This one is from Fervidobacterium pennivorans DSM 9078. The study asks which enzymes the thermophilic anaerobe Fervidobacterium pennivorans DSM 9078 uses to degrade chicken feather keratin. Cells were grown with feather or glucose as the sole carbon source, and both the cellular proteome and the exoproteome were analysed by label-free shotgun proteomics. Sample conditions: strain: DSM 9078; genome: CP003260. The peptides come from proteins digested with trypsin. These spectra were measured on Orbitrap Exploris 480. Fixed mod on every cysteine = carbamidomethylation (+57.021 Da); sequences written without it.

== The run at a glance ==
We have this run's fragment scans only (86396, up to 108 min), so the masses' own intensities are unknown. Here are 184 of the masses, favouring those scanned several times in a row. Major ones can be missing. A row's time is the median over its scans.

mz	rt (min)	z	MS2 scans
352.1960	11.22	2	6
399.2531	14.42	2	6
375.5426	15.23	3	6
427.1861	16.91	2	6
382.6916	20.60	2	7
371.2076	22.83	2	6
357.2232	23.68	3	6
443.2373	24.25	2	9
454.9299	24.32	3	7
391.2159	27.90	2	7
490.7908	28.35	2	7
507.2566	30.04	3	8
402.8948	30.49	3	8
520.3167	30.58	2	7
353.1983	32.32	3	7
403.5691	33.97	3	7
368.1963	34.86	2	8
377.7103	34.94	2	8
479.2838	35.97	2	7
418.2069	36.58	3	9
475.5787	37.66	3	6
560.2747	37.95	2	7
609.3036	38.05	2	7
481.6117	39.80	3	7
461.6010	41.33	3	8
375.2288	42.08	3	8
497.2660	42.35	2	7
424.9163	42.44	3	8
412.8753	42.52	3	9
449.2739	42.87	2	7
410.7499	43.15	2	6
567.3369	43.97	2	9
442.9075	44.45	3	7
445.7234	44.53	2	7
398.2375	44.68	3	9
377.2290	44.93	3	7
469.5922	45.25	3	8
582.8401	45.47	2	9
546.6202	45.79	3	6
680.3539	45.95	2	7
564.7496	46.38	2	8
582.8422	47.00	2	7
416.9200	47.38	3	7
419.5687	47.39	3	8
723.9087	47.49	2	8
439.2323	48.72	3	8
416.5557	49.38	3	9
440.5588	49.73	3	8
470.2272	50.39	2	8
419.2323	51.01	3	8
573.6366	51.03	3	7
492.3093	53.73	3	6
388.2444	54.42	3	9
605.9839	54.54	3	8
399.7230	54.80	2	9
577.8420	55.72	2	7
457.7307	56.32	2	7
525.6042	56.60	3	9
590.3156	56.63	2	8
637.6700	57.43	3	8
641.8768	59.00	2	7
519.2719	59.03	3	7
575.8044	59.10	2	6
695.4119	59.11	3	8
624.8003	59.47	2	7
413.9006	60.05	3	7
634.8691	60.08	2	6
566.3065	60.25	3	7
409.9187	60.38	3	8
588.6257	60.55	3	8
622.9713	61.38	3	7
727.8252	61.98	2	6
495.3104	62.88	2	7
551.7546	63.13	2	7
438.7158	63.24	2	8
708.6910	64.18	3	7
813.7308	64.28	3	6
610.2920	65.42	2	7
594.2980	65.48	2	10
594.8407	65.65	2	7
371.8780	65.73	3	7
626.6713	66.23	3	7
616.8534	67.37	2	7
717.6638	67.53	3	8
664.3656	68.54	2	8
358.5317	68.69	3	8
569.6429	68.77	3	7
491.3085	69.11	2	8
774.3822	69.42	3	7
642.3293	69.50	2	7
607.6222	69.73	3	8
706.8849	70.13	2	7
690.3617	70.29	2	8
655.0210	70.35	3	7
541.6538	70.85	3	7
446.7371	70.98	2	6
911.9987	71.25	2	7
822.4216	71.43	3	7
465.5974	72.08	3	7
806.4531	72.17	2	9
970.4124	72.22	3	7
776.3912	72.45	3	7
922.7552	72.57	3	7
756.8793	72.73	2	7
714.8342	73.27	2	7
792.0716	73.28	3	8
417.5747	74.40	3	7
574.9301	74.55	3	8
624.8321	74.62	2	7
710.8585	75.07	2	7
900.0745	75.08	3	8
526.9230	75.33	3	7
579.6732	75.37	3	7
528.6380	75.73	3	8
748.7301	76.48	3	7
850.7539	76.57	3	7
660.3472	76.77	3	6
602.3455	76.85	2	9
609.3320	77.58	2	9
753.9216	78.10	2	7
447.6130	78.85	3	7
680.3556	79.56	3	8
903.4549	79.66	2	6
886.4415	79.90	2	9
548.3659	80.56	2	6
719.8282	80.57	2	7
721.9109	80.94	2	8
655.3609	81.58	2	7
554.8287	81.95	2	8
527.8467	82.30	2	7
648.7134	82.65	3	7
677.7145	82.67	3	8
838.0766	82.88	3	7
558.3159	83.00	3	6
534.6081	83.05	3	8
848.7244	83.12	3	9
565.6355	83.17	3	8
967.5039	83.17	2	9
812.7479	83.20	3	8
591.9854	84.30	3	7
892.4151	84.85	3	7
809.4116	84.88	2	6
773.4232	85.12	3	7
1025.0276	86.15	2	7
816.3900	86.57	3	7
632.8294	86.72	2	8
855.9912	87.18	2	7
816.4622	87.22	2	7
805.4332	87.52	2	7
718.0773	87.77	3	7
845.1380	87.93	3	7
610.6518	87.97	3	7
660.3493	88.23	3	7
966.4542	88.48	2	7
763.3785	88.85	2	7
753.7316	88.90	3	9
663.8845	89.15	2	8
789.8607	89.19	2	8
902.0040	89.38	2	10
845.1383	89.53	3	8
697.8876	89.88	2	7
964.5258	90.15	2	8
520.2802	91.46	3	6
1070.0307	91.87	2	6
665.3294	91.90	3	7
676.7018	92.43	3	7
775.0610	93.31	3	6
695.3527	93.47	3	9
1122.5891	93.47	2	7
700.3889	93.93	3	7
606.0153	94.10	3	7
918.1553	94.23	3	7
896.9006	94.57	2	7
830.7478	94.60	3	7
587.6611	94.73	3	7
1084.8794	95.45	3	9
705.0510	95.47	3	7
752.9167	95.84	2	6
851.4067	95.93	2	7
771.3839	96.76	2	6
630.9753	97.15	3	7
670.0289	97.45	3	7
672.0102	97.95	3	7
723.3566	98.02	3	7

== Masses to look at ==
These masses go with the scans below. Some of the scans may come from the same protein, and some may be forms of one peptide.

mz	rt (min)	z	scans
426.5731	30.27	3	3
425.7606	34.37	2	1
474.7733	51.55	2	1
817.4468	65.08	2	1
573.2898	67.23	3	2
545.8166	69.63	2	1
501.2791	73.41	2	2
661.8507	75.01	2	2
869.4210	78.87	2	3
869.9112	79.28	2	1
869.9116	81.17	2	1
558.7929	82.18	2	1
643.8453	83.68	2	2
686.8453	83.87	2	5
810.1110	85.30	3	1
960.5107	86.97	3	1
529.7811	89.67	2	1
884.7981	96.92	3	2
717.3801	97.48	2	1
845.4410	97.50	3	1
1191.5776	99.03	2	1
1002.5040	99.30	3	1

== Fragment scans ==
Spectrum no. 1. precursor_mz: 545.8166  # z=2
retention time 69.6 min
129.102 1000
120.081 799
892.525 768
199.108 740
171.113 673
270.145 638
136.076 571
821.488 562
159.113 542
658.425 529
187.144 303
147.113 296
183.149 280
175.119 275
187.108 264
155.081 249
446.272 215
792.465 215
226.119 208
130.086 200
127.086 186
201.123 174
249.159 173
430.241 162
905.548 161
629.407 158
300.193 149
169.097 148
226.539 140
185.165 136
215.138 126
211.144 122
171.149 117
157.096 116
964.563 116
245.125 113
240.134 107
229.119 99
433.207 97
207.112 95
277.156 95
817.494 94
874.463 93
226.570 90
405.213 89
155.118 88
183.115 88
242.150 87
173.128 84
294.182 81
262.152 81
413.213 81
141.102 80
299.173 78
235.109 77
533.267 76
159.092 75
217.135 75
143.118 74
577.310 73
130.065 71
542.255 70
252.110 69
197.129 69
Ranked matches: no reliable match

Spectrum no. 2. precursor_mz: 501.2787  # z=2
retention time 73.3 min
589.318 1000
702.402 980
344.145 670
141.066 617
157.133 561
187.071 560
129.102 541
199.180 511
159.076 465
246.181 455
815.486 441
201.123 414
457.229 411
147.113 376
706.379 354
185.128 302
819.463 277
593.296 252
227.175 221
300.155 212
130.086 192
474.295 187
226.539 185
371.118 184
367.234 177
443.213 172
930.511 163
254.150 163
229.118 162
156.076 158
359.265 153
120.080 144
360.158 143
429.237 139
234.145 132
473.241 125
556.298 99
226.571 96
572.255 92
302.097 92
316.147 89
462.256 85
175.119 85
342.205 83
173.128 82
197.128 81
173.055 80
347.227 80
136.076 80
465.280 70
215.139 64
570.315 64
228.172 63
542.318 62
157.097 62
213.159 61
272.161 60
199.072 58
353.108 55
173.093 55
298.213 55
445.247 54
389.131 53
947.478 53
Ranked matches:
* ADLIDDIVK	firm, 99%
Protein: Beta sliding clamp (Ferpe_1608, H9UDS4)
Fragment matches:
y1-H2O: 129.102
y1-NH3: 130.086
y1: 147.113
a2: 159.076
b2: 187.071
y2-H2O: 228.172
y2: 246.181
a3: 272.161
b3: 300.155
internal-IDD: 344.145
y3: 359.265
internal-DDIV: 443.213
internal-DLID: 457.229
y4: 474.295
y5: 589.318
y6: 702.402
y7: 815.486
y8: 930.511

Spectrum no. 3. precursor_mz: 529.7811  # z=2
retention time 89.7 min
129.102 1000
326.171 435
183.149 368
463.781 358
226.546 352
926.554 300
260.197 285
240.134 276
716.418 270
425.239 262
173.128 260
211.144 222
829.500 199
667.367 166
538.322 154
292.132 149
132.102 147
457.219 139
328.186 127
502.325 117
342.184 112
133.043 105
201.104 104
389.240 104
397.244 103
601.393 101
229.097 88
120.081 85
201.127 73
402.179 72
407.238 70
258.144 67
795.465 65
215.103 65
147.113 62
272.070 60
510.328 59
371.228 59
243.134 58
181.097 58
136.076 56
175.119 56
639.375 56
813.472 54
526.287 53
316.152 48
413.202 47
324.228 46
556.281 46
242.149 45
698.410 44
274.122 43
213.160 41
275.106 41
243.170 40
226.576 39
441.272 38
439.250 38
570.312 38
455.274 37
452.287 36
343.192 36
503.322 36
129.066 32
Ranked matches:
* TVDPILQCL	good, 90%
Protein: Beta sliding clamp (Ferpe_1608, H9UDS4)
Fragment matches:
y1: 132.102
C(cam) immonium: 133.043
a2: 173.128
b2: 201.127
y2-H2O: 274.122
y2: 292.132
b3: 316.152
y3-H2O: 402.179
b4: 413.202
b5: 526.287
b6: 639.375

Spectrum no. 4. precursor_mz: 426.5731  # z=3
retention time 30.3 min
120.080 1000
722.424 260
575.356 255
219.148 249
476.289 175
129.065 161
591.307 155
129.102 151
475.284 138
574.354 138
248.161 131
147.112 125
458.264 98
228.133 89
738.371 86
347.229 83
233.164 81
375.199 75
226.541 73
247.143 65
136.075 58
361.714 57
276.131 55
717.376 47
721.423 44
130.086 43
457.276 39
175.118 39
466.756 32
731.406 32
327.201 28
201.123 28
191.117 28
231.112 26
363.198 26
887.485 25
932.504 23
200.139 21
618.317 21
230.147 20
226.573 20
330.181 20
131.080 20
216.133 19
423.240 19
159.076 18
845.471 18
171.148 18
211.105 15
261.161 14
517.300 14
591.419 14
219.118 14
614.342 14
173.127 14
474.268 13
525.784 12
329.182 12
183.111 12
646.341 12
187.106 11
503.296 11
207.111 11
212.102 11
Ranked matches:
* FVVSKAEIQEK	firm, 99%
Protein: Beta sliding clamp (Ferpe_1608, H9UDS4)
Fragment matches:
F immonium: 120.080
y1-H2O: 129.102
y1-NH3: 130.086
y1: 147.112
a2: 219.148
b2: 247.143
internal-KAE: 329.182
y7 2+: 423.240
y8 2+: 466.756
y4: 517.300
y5: 646.341
y6: 717.376
y7: 845.471
y8: 932.504

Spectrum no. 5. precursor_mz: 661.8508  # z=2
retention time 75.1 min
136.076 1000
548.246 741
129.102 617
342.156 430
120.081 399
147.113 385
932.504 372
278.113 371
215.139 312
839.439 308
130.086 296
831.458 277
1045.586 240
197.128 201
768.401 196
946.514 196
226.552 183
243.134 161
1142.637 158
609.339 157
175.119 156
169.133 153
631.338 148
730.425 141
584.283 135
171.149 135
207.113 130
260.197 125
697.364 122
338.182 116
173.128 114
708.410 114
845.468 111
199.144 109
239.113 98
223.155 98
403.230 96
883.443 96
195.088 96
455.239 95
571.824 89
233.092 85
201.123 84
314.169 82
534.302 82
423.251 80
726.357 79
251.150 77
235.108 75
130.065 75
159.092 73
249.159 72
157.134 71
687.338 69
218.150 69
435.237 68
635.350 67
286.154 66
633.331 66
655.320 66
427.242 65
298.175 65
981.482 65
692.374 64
Ranked matches:
* YNLTTVLDVER	firm, 99%
Protein: Beta sliding clamp (Ferpe_1608, H9UDS4)
Fragment matches:
Y immonium: 136.076
y1: 175.119
b2: 278.113
y2-H2O: 286.154
y3: 403.230
y5: 631.338
y7: 831.458
y8: 932.504
y9: 1045.586
Further peaks fit a co-eluting peptide: FGHIELAAPVTHVWYLK (3+, m/z 661.03): y1 147.113, y2 260.197, b3 342.156, b4 455.239, b5 584.283, y4 609.339, b6 697.364, y5 708.410, b7 768.401, b8 839.439, y6 845.468, y7 946.514, y9 1142.637

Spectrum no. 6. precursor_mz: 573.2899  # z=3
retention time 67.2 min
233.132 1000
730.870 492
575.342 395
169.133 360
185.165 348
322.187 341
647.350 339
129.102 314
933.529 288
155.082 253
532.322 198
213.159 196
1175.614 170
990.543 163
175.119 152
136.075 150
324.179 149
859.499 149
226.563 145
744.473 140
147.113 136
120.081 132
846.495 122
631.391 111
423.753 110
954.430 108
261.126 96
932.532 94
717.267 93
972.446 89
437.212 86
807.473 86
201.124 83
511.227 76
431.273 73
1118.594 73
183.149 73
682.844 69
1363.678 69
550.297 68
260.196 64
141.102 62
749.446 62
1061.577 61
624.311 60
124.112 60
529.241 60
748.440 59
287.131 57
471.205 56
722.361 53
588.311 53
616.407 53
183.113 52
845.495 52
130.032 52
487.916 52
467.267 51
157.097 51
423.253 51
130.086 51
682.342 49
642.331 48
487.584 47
Ranked matches:
* EVYHIQSDVPLDFR	firm, 99%
Protein: DUF218 domain-containing protein (Ferpe_1901, H9UEK7)
Fragment matches:
F immonium: 120.081
Y immonium: 136.075
y1: 175.119
a2: 201.124
y2: 322.187
y5 2+: 324.179
y3: 437.212
b4-H2O: 511.227
b4: 529.241
y4: 550.297
b5-H2O: 624.311
y5: 647.350
b8-H2O: 954.430
b8: 972.446
Further peaks fit a co-eluting peptide: M[+15.9949]IPGMGGAMDLVTGAKR (3+, m/z 574.29): b2 261.126, y4 431.273, y5 532.322, y6 631.391, y7 744.473, y8 859.499, y9 990.543, y10 1061.577, y11 1118.594, y12 1175.614, y14 1363.678

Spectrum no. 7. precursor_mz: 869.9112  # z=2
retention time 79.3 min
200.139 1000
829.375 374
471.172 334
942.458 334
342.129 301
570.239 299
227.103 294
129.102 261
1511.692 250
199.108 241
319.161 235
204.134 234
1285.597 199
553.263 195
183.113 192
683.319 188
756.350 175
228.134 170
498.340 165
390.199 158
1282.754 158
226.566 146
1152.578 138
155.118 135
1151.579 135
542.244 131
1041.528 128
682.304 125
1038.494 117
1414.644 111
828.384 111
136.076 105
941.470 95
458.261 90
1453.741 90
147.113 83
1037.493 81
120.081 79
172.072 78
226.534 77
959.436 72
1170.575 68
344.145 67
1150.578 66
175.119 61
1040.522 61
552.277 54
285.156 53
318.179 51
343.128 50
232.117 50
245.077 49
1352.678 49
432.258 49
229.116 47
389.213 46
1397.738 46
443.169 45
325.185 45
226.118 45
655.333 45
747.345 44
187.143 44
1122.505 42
Ranked matches:
* NLPEDEVIFEYAN[+0.9840]GK	firm, 98%
Protein: Beta sliding clamp (Ferpe_1608, H9UDS4)
Fragment matches:
F immonium: 120.081
y1-H2O: 129.102
Y immonium: 136.076
y1: 147.113
internal-PE-CO: 199.108
a2: 200.139
y2: 204.134
internal-PE: 227.103
b2: 228.134
internal-ED: 245.077
y3: 319.161
b3: 325.185
internal-PED: 342.129
internal-DEV: 344.145
y4: 390.199
internal-PEDE: 471.172
y5: 553.263
internal-PEDEV: 570.239
y6: 682.304
y13-H2O 2+: 747.345
y13 2+: 756.350
y7: 829.375
y8: 942.458
y9: 1041.528
y10: 1170.575
y11: 1285.597
y12: 1414.644
y13: 1511.692

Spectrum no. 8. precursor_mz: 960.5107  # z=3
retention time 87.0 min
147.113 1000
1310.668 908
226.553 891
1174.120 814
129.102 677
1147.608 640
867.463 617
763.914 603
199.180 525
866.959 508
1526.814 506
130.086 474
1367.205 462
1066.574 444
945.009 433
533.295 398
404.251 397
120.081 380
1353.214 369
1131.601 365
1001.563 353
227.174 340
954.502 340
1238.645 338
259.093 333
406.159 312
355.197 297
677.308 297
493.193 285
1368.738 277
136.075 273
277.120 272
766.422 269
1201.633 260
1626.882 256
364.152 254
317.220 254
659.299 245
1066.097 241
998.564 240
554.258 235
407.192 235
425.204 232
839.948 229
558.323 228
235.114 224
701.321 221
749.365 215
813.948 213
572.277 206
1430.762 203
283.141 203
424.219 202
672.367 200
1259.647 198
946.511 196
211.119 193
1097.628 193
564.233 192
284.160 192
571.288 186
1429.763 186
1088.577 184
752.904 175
Ranked matches:
* ARYNLTTVLDVERFPIIETDESGIK	firm, 99%
Protein: Beta sliding clamp (Ferpe_1608, H9UDS4)
Fragment matches:
F immonium: 120.081
y1-H2O: 129.102
y1-NH3: 130.086
Y immonium: 136.075
y1: 147.113
internal-II-CO: 199.180
b2-NH3: 211.119
internal-II: 227.174
y3: 317.220
y4: 404.251
y5: 533.295
y7: 749.365
y13 2+: 752.904
b13 2+: 766.422
b14 2+: 839.948
y15 2+: 866.959
y15 2+ iso1: 867.463
b16 2+: 945.009
prec-H2O 3+: 954.502
b17 2+: 1001.563
b18 2+: 1066.097
y20 2+: 1131.601
b10: 1147.608
b20 2+: 1174.120
y11: 1201.633
b21 2+: 1238.645
b23 2+: 1310.668
b24 2+: 1367.205

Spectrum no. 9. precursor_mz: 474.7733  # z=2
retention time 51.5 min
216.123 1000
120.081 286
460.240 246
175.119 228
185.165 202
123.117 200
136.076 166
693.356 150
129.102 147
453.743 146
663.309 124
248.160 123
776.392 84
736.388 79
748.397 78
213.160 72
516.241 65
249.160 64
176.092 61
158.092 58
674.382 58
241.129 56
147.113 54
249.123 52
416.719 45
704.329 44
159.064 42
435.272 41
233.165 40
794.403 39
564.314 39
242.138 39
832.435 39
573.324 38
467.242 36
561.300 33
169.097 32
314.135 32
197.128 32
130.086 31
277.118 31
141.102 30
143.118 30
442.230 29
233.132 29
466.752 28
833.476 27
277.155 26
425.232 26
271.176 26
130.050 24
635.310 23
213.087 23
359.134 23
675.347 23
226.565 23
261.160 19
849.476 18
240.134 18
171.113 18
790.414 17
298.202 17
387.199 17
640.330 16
Ranked matches:
* VLYIPDTK	firm, 99%
Protein: DUF218 domain-containing protein (Ferpe_1901, H9UEK7)
Fragment matches:
y1-H2O: 129.102
y1-NH3: 130.086
Y immonium: 136.076
y1: 147.113
a2: 185.165
b2: 213.160
y2: 248.160
internal-PDT: 314.135
y4-H2O: 442.230
y4: 460.240
y5: 573.324
y6: 736.388
y7: 849.476

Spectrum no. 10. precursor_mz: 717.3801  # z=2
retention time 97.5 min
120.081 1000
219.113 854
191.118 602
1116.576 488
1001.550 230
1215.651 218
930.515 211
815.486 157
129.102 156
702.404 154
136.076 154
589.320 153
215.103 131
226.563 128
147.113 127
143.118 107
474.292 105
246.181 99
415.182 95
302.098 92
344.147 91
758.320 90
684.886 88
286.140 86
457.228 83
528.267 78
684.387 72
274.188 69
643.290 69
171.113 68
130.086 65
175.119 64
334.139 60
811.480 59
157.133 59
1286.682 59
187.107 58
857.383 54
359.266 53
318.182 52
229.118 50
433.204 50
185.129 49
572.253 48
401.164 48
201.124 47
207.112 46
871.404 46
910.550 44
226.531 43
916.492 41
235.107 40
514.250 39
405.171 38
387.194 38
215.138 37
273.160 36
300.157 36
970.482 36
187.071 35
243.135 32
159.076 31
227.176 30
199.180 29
Relative to scan 2, the neutral mass is about 432.20 Da heavier. Recurring here: scan 2's y1, y2, y3, y4, y5, y6, y7 and y8.
Ranked matches:
* FAVDADLIDDIVK	firm, 99%
Protein: Beta sliding clamp (Ferpe_1608, H9UDS4)
Fragment matches:
F immonium: 120.081
y1-H2O: 129.102
y1-NH3: 130.086
internal-AV-CO: 143.118
y1: 147.113
internal-DA-CO: 159.076
internal-AV: 171.113
internal-DA: 187.071
internal-VD-CO: 187.107
a2: 191.118
internal-LI-CO: 199.180
internal-DL-CO: 201.124
internal-VD: 215.103
b2: 219.113
internal-LI: 227.176
internal-DL: 229.118
y2: 246.181
internal-AVD: 286.140
internal-ADL: 300.157
internal-DAD: 302.098
b3: 318.182
internal-IDD: 344.147
y3: 359.266
internal-VDAD: 401.164
internal-DADL: 415.182
b4: 433.204
internal-DLID: 457.228
y4: 474.292
y5: 589.320
y6-H2O: 684.387
y6: 702.404
y7: 815.486
y8: 930.515
y9: 1001.550
y10: 1116.576
y11: 1215.651
y12: 1286.682

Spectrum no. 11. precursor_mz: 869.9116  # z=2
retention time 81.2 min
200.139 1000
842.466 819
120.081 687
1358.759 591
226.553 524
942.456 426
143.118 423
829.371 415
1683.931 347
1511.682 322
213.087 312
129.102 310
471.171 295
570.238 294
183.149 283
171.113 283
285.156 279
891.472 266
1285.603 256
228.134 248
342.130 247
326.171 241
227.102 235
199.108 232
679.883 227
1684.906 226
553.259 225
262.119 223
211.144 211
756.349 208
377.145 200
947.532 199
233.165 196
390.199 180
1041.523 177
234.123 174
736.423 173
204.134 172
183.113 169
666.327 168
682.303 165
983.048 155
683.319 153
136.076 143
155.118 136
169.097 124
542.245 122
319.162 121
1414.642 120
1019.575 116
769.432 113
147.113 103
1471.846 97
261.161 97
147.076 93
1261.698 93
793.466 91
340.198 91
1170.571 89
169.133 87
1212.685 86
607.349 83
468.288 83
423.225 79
The same precursor as scan 7, but 2 min later. The peaks in common include scan 7's y7, y8, y9, y10, y11, y12, y13 and y13 2+.
Ranked matches:
* NLPEDEVIFEYAN[+0.9840]GK	firm, 99%
Protein: Beta sliding clamp (Ferpe_1608, H9UDS4)
Fragment matches:
F immonium: 120.081
y1-H2O: 129.102
Y immonium: 136.076
y1: 147.113
a2: 200.139
y2: 204.134
b2: 228.134
y3: 319.162
internal-PED: 342.130
y4: 390.199
internal-PEDE: 471.171
y5: 553.259
internal-PEDEV: 570.238
y6: 682.303
y13 2+: 756.349
y7: 829.371
y8: 942.456
y9: 1041.523
y10: 1170.571
y11: 1285.603
y12: 1414.642
y13: 1511.682

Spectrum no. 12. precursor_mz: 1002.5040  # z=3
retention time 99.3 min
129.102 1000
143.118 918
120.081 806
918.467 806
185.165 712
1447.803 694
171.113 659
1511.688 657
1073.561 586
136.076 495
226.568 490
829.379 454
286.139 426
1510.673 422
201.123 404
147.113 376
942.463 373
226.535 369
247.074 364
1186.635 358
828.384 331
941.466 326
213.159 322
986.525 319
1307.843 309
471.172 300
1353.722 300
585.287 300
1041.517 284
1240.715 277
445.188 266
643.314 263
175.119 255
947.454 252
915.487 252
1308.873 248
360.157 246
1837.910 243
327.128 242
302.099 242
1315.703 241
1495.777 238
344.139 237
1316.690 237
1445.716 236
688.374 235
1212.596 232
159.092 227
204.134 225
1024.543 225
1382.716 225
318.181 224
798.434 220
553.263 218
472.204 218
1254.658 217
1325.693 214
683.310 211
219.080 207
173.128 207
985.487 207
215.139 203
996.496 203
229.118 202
Ranked matches:
* AVDADLIDDIVKNLPEDEVIFEYANGK	good, 90%
Protein: Beta sliding clamp (Ferpe_1608, H9UDS4)
Fragment matches:
F immonium: 120.081
y1-H2O: 129.102
Y immonium: 136.076
a2: 143.118
y1: 147.113
b2: 171.113
y2: 204.134
b3: 286.139
internal-DAD: 302.099
y3: 318.181
internal-PEDE: 471.172
b5: 472.204
internal-IFEY: 553.263
b6: 585.287
y7: 828.384
y8: 941.466
y8 iso1: 942.463
prec-H2O 3+: 996.496
b10: 1041.517
b13: 1382.716

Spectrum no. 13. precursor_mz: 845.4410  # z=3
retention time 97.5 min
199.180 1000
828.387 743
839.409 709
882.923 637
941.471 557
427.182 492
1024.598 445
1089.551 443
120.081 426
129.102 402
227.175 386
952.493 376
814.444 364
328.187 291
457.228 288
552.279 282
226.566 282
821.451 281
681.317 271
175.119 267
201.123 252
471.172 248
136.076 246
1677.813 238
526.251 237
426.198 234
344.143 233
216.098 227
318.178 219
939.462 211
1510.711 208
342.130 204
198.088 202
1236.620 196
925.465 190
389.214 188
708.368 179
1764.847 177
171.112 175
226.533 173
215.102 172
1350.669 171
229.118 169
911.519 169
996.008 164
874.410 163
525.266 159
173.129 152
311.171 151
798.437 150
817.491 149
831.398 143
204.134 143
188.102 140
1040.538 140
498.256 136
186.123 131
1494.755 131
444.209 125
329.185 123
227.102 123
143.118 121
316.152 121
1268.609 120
Against scan 12, this peptide measures about 471.19 Da lighter. The peaks in common include that scan's y2, y3, y7 and y8. Moved by the same mass: that scan's b13 to 911.519 (b8 here).
Ranked matches:
* LIDDIVKNLPEDEVIFEYANGK	firm, 99%
Protein: Beta sliding clamp (Ferpe_1608, H9UDS4)
Fragment matches:
F immonium: 120.081
y1-H2O: 129.102
Y immonium: 136.076
y2-H2O: 186.123
a2: 199.180
y2: 204.134
b2: 227.175
y3: 318.178
internal-DIV: 328.187
internal-PED: 342.130
internal-IDD: 344.143
y4: 389.214
b4: 457.228
internal-PEDE: 471.172
y5: 552.279
y6: 681.317
y7: 828.387
b8: 911.519
y8: 941.471
b9: 1024.598
y9: 1040.538
b13: 1494.755
y13: 1510.711

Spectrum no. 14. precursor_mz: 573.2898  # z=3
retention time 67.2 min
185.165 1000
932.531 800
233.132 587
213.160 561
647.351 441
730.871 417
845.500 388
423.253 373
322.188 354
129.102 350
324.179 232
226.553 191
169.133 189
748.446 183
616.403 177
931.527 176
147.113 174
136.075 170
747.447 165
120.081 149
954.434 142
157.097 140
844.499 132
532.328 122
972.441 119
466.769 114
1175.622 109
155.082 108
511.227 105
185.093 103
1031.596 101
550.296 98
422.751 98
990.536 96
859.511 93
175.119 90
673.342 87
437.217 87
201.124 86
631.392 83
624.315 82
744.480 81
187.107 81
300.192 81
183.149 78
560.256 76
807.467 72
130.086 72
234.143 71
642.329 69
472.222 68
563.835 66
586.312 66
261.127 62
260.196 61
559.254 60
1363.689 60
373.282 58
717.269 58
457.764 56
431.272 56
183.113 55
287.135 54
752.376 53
Same precursor as scan 6 and at about the same time. Shared peaks include that scan's b8, y1, y2, y3, y4, y5 and y5 2+.
Ranked matches:
* EVYHIQSDVPLDFR	firm, 99%
Protein: DUF218 domain-containing protein (Ferpe_1901, H9UEK7)
Fragment matches:
F immonium: 120.081
Y immonium: 136.075
y1: 175.119
a2: 201.124
y2: 322.188
y5 2+: 324.179
y3: 437.217
b4-H2O: 511.227
y4: 550.296
y10-H2O 2+: 586.312
b5-H2O: 624.315
b5: 642.329
y5: 647.351
b6-H2O: 752.376
b8-H2O: 954.434
b8: 972.441
Further peaks fit a co-eluting peptide: IVSPMSGVILK (2+, m/z 572.34): y1 147.113, b2 213.160, y2 260.196, b3 300.192, y3 373.282, y6 616.403, y7 747.447, y8 844.499, y9 931.527

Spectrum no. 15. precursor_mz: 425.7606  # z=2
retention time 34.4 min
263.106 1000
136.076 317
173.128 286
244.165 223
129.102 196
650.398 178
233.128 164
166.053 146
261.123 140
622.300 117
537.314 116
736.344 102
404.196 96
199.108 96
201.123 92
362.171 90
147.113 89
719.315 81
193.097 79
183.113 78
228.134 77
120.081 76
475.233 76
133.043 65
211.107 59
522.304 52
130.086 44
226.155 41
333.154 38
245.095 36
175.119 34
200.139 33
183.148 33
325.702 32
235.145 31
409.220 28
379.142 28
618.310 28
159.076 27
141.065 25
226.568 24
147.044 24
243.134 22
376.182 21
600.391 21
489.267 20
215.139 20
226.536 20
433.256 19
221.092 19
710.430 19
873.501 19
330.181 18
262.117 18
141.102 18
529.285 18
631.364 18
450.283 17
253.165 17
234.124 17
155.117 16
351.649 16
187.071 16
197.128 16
Ranked matches:
* SLLSFRK	tentative, 55%
Protein: DUF218 domain-containing protein (Ferpe_1901, H9UEK7), if the peptide is right
Fragment matches:
F immonium: 120.081
y1-H2O: 129.102
y1-NH3: 130.086
y1: 147.113
a2: 173.128
b2-H2O: 183.113
b2: 201.123
y5 2+: 325.702
y3-NH3: 433.256
y3: 450.283
y4: 537.314
y5: 650.398
Further peaks fit a co-eluting peptide: LNFACPK (2+, m/z 425.22): b2 228.134, y2 244.165, y3 404.196, y4 475.233, y5 622.300, y6 736.344

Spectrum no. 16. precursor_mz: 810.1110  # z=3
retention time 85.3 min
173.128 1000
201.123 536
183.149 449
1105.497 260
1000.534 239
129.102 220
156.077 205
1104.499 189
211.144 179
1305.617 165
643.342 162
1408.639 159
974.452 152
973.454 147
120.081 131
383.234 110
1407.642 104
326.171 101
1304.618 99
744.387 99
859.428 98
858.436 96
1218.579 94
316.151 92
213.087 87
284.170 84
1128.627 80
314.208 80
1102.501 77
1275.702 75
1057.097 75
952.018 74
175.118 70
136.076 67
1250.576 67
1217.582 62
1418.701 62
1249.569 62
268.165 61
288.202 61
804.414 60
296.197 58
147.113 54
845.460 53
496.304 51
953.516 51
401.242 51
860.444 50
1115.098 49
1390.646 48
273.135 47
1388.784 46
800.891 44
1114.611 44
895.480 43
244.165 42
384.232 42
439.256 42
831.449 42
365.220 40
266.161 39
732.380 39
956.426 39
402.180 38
Ranked matches:
* TVDPILQCLLFKPVNGHINIH	firm, 99%
Protein: Beta sliding clamp (Ferpe_1608, H9UDS4)
Fragment matches:
F immonium: 120.081
y1: 156.077
a2: 173.128
b2: 201.123
b3: 316.151
internal-DPI: 326.171
internal-LQC: 402.180
internal-DPIL: 439.256
y7: 804.414
y14 2+: 831.449
y15 2+: 895.480
y16 2+: 952.018
y9: 1000.534
y18 2+: 1057.097
y19 2+: 1114.611
y10: 1128.627
y11: 1275.702
y12: 1388.784

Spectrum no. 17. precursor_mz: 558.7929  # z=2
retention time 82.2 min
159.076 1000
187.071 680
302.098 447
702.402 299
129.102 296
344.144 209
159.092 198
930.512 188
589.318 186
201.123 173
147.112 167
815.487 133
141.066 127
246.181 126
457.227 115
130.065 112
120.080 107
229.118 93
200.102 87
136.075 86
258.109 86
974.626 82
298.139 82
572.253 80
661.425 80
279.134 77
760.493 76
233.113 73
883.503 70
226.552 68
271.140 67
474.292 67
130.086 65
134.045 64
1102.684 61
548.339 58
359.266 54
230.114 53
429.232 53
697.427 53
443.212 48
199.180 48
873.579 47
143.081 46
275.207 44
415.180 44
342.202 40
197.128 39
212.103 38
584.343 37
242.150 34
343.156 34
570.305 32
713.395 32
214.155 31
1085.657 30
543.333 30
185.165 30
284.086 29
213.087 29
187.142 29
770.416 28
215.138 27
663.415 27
Compared with scan 2, this peptide measures about 115.03 Da heavier. Recurring here: that scan's y1, y2, y3, y4, y5, y6, y7 and y8. Moved by the same mass: that scan's b2 to 302.098 (b3 here), b3 to 415.180 (b4 here).
Ranked matches:
* DADLIDDIVK	firm, 99%
Protein: Beta sliding clamp (Ferpe_1608, H9UDS4)
Fragment matches:
y1-H2O: 129.102
y1-NH3: 130.086
y1: 147.112
a2: 159.076
b2: 187.071
internal-DL-CO: 201.123
internal-DL: 229.118
y2: 246.181
b3-H2O: 284.086
b3: 302.098
internal-DLI: 342.202
internal-IDD: 344.144
y3: 359.266
b4: 415.180
internal-DDIV: 443.212
internal-DLID: 457.227
y4: 474.292
y5: 589.318
y6: 702.402
y7: 815.487
y8: 930.512

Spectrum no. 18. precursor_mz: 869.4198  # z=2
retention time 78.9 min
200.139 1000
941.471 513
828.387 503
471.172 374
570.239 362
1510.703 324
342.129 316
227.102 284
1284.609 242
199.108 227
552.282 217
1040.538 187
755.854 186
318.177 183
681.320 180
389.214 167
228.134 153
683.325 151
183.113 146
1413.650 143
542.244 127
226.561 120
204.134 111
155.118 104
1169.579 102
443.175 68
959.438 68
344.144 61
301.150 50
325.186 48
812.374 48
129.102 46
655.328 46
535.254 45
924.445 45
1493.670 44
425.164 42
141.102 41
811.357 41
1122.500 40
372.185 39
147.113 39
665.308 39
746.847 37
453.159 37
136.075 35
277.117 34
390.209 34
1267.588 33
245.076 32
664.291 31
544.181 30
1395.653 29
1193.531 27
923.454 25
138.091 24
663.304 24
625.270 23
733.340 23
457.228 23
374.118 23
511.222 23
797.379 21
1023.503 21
Against scan 7, the neutral mass is about 0.98 Da lighter. The peaks in common include scan 7's b2, b3, y1 and y2. Shifted by that mass: scan 7's y3 to 318.177, y4 to 389.214, y5 to 552.282, y6 to 681.320, y7 to 828.387.
Ranked matches:
* NLPEDEVIFEYANGK	firm, 99%
Protein: Beta sliding clamp (Ferpe_1608, H9UDS4)
Fragment matches:
y1-H2O: 129.102
Y immonium: 136.075
y1: 147.113
internal-PE-CO: 199.108
a2: 200.139
y2: 204.134
internal-PE: 227.102
b2: 228.134
internal-ED: 245.076
internal-FE: 277.117
y3-NH3: 301.150
y3: 318.177
b3: 325.186
internal-PED: 342.129
internal-DEV: 344.144
y4-NH3: 372.185
internal-EDE: 374.118
y4: 389.214
internal-DEVI: 457.228
internal-PEDE: 471.172
y5-NH3: 535.254
y5: 552.282
internal-PEDEV: 570.239
y6-H2O: 663.304
y6-NH3: 664.291
y6: 681.320
internal-PEDEVI: 683.325
y13-H2O 2+: 746.847
y13 2+: 755.854
y7-NH3: 811.357
y7: 828.387
y8-H2O: 923.454
y8-NH3: 924.445
y8: 941.471
y9: 1040.538
y10: 1169.579
y11-NH3: 1267.588
y11: 1284.609
y12: 1413.650
y13-NH3: 1493.670
y13: 1510.703

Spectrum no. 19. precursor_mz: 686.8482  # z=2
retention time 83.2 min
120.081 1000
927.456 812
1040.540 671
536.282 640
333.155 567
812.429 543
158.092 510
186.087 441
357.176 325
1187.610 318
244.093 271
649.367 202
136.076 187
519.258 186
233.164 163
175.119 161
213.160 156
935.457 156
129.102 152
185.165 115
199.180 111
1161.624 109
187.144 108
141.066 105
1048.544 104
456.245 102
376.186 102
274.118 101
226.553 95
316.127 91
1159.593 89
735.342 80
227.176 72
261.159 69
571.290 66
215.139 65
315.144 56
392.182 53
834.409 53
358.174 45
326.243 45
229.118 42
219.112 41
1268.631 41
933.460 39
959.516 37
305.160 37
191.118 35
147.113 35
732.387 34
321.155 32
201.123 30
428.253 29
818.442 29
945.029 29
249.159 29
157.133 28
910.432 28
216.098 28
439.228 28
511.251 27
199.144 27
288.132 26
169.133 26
Ranked matches:
* NAFLDYIPTYR	firm, 99%
Protein: DUF218 domain-containing protein (Ferpe_1901, H9UEK7)
Fragment matches:
F immonium: 120.081
Y immonium: 136.076
a2: 158.092
y1: 175.119
b2: 186.087
internal-AF-CO: 191.118
internal-LD-CO: 201.123
internal-AF: 219.112
internal-LD: 229.118
internal-FL-CO: 233.164
internal-FL: 261.159
a3: 305.160
b3-H2O: 315.144
b3-NH3: 316.127
y2-NH3: 321.155
b3: 333.155
internal-FLD: 376.186
internal-LDY: 392.182
y3: 439.228
y4-NH3: 519.258
y4: 536.282
y5: 649.367
y6: 812.429
y7-NH3: 910.432
y7: 927.456
y8: 1040.540
y9: 1187.610

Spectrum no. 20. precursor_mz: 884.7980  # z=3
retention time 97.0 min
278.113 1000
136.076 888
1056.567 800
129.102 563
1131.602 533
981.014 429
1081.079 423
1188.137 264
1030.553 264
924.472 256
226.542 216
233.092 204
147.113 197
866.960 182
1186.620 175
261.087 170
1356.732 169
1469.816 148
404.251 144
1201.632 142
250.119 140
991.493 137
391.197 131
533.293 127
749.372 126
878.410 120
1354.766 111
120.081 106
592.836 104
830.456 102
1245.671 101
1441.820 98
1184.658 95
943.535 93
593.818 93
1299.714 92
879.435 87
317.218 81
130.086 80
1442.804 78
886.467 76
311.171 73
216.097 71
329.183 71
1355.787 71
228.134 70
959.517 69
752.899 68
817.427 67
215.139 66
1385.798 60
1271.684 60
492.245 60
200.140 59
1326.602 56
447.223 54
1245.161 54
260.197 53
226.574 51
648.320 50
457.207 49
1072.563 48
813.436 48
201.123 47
Against scan 8, this peptide measures about 227.14 Da lighter. The peaks in common include scan 8's y3, y4, y5, y7, y11, y13 2+, y15 2+ and y20 2+.
Ranked matches:
* YNLTTVLDVERFPIIETDESGIK	firm, 99%
Protein: Beta sliding clamp (Ferpe_1608, H9UDS4)
Fragment matches:
F immonium: 120.081
y1-H2O: 129.102
y1-NH3: 130.086
Y immonium: 136.076
y1: 147.113
internal-NL-CO: 200.140
internal-TV: 201.123
internal-LT: 215.139
internal-NL: 228.134
a2: 250.119
y2: 260.197
b2-NH3: 261.087
b2: 278.113
internal-NLT-H2O: 311.171
y3: 317.218
internal-NLT: 329.183
b3: 391.197
y4: 404.251
b4: 492.245
y5: 533.293
y6: 648.320
y7: 749.372
y13 2+: 752.899
y14 2+: 817.427
y15 2+: 866.960
y8: 878.410
y16 2+: 924.472
y17 2+: 981.014
y9: 991.493
y18 2+: 1030.553
y19-NH3 2+: 1072.563
y19 2+: 1081.079
y20 2+: 1131.602
y21 2+: 1188.137
y11: 1201.632
y22 2+: 1245.161
y22 2+ iso1: 1245.671
Further peaks fit a co-eluting peptide: ARIVENFLNEIGIKPEELSAVVGR (3+, m/z 885.16): b7 830.456, b8 943.535, y9 959.517, y10 1056.567, y11 1184.658, b10 1186.620, b11 1299.714, y13 1354.766, b12 1356.732, b13 1469.816

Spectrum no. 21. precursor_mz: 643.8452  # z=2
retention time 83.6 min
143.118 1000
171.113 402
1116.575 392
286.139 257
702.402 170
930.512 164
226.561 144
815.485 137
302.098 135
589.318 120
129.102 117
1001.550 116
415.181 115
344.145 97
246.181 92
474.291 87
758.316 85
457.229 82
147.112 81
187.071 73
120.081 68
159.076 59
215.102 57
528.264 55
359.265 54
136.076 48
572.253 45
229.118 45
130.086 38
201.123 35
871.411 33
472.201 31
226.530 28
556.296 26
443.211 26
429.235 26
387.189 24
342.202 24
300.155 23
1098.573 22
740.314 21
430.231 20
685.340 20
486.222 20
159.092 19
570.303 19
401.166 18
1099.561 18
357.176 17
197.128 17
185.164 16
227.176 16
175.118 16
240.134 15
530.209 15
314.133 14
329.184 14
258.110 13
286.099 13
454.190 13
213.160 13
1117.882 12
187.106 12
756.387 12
Compared with scan 10, the neutral mass is about 147.07 Da lighter. Shared peaks include that scan's y3, y4, y5, y6, y7, y8, y9 and y10. Shifted by that mass: that scan's b3 to 171.113 (b2 here), b4 to 286.139 (b3 here).
Ranked matches:
* AVDADLIDDIVK	firm, 99%
Protein: Beta sliding clamp (Ferpe_1608, H9UDS4)
Fragment matches:
y1-H2O: 129.102
y1-NH3: 130.086
a2: 143.118
y1: 147.112
internal-DA-CO: 159.076
b2: 171.113
internal-IV-CO: 185.164
internal-DA: 187.071
internal-VD-CO: 187.106
internal-DL-CO: 201.123
internal-IV: 213.160
internal-VD: 215.102
internal-LI: 227.176
internal-DL: 229.118
y2: 246.181
b3: 286.139
internal-ADL: 300.155
internal-DAD: 302.098
a4: 329.184
internal-DLI: 342.202
internal-IDD: 344.145
b4: 357.176
y3: 359.265
internal-VDAD: 401.166
internal-DADL: 415.181
internal-DDIV: 443.211
b5-H2O: 454.190
internal-DLID: 457.229
b5: 472.201
y4: 474.291
y5: 589.318
y6: 702.402
y7: 815.485
y8: 930.512
y9: 1001.550
y10-H2O: 1098.573
y10: 1116.575

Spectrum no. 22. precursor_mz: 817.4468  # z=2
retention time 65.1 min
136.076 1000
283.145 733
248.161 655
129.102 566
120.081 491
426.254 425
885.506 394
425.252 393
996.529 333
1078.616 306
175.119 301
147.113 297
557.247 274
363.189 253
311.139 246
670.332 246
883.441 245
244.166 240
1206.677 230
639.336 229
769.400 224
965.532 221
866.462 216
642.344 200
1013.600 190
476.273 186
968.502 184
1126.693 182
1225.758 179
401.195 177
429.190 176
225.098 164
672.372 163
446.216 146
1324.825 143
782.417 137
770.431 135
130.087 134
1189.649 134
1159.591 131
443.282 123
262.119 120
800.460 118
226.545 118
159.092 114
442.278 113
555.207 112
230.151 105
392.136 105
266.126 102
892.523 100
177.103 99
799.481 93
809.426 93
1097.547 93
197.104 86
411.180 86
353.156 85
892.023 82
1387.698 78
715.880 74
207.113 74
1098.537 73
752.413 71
Ranked matches: no confident match
Some peaks fit a peptide that may have been co-isolated: YFEDIANSSVVVIKPSISEKPK (3+, m/z 817.45): y1 147.113, y2 244.166, b2 311.139, b4 555.207, y8 885.506, y9 1013.600, y11 1225.758, y12 1324.825

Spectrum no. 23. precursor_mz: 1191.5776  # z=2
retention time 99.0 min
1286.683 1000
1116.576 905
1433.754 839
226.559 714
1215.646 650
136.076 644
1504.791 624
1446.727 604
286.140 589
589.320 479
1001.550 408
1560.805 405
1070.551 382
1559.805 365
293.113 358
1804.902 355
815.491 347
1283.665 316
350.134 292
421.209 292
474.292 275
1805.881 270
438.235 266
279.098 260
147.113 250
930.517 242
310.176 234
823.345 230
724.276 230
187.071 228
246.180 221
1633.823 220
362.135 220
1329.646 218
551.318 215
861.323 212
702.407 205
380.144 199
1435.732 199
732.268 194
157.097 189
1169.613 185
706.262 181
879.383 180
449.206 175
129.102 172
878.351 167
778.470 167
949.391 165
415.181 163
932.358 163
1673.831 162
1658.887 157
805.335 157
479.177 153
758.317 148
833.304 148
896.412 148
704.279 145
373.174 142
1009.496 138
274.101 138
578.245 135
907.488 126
Against scan 10, the neutral mass is about 948.39 Da heavier. Shared peaks include scan 10's y5, y6, y7, y8, y9, y10, y11 and y12.
Ranked matches:
* VGEYEGNEAFAVDADLIDDIVK	good, 90%
Protein: Beta sliding clamp (Ferpe_1608, H9UDS4)
Fragment matches:
a2: 129.102
Y immonium: 136.076
y1: 147.113
b2: 157.097
internal-GE: 187.071
y2: 246.180
b3: 286.140
internal-EY: 293.113
internal-GEY: 350.134
internal-DADL: 415.181
a4: 421.209
b4: 449.206
y4: 474.292
internal-GEYE: 479.177
b5: 578.245
y5: 589.320
y6: 702.407
y7: 815.491
b8-NH3: 861.323
b8: 878.351
y8: 930.517
b9-NH3: 932.358
b9: 949.391
y9: 1001.550
y10: 1116.576
y11: 1215.646
y12: 1286.683
y13: 1433.754
y14: 1504.791
y15: 1633.823
y17: 1804.902

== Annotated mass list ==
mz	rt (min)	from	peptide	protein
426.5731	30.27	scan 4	FVVSKAEIQEK	Beta sliding clamp (H9UDS4)
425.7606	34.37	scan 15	SLLSFRK (uncertain)	DUF218 domain-containing protein (H9UEK7), if the peptide is right
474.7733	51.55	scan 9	VLYIPDTK	DUF218 domain-containing protein (H9UEK7)
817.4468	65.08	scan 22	unassigned	-
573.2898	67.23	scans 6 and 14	EVYHIQSDVPLDFR	DUF218 domain-containing protein (H9UEK7)
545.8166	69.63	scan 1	unassigned	-
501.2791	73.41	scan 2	ADLIDDIVK	Beta sliding clamp (H9UDS4)
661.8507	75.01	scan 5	YNLTTVLDVER	Beta sliding clamp (H9UDS4)
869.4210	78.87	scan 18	NLPEDEVIFEYANGK	Beta sliding clamp (H9UDS4)
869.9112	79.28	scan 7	NLPEDEVIFEYAN[+0.9840]GK	Beta sliding clamp (H9UDS4)
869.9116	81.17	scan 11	NLPEDEVIFEYAN[+0.9840]GK	Beta sliding clamp (H9UDS4)
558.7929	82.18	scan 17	DADLIDDIVK	Beta sliding clamp (H9UDS4)
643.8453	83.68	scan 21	AVDADLIDDIVK	Beta sliding clamp (H9UDS4)
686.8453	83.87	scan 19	NAFLDYIPTYR	DUF218 domain-containing protein (H9UEK7)
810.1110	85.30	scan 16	TVDPILQCLLFKPVNGHINIH	Beta sliding clamp (H9UDS4)
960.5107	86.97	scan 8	ARYNLTTVLDVERFPIIETDESGIK	Beta sliding clamp (H9UDS4)
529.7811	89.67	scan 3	TVDPILQCL	Beta sliding clamp (H9UDS4)
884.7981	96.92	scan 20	YNLTTVLDVERFPIIETDESGIK	Beta sliding clamp (H9UDS4)
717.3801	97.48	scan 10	FAVDADLIDDIVK	Beta sliding clamp (H9UDS4)
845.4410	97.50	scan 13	LIDDIVKNLPEDEVIFEYANGK	Beta sliding clamp (H9UDS4)
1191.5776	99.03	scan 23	VGEYEGNEAFAVDADLIDDIVK	Beta sliding clamp (H9UDS4)
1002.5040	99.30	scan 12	AVDADLIDDIVKNLPEDEVIFEYANGK	Beta sliding clamp (H9UDS4)

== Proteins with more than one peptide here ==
- Scans 2, 3, 4, 5, 7, 8, 10, 11, 12, 13, 16, 17, 18, 20, 21 and 23: 14 peptides of Beta sliding clamp (Ferpe_1608, H9UDS4). These scans cover residues 4-14, 26-46, 60-96 and 104-128 of its 367 residues.
- Scans 6, 9, 14 and 19: 3 peptides of DUF218 domain-containing protein (Ferpe_1901, H9UEK7). These scans cover residues 71-78 and 200-224 of its 247 residues. Scan 15 may belong here too.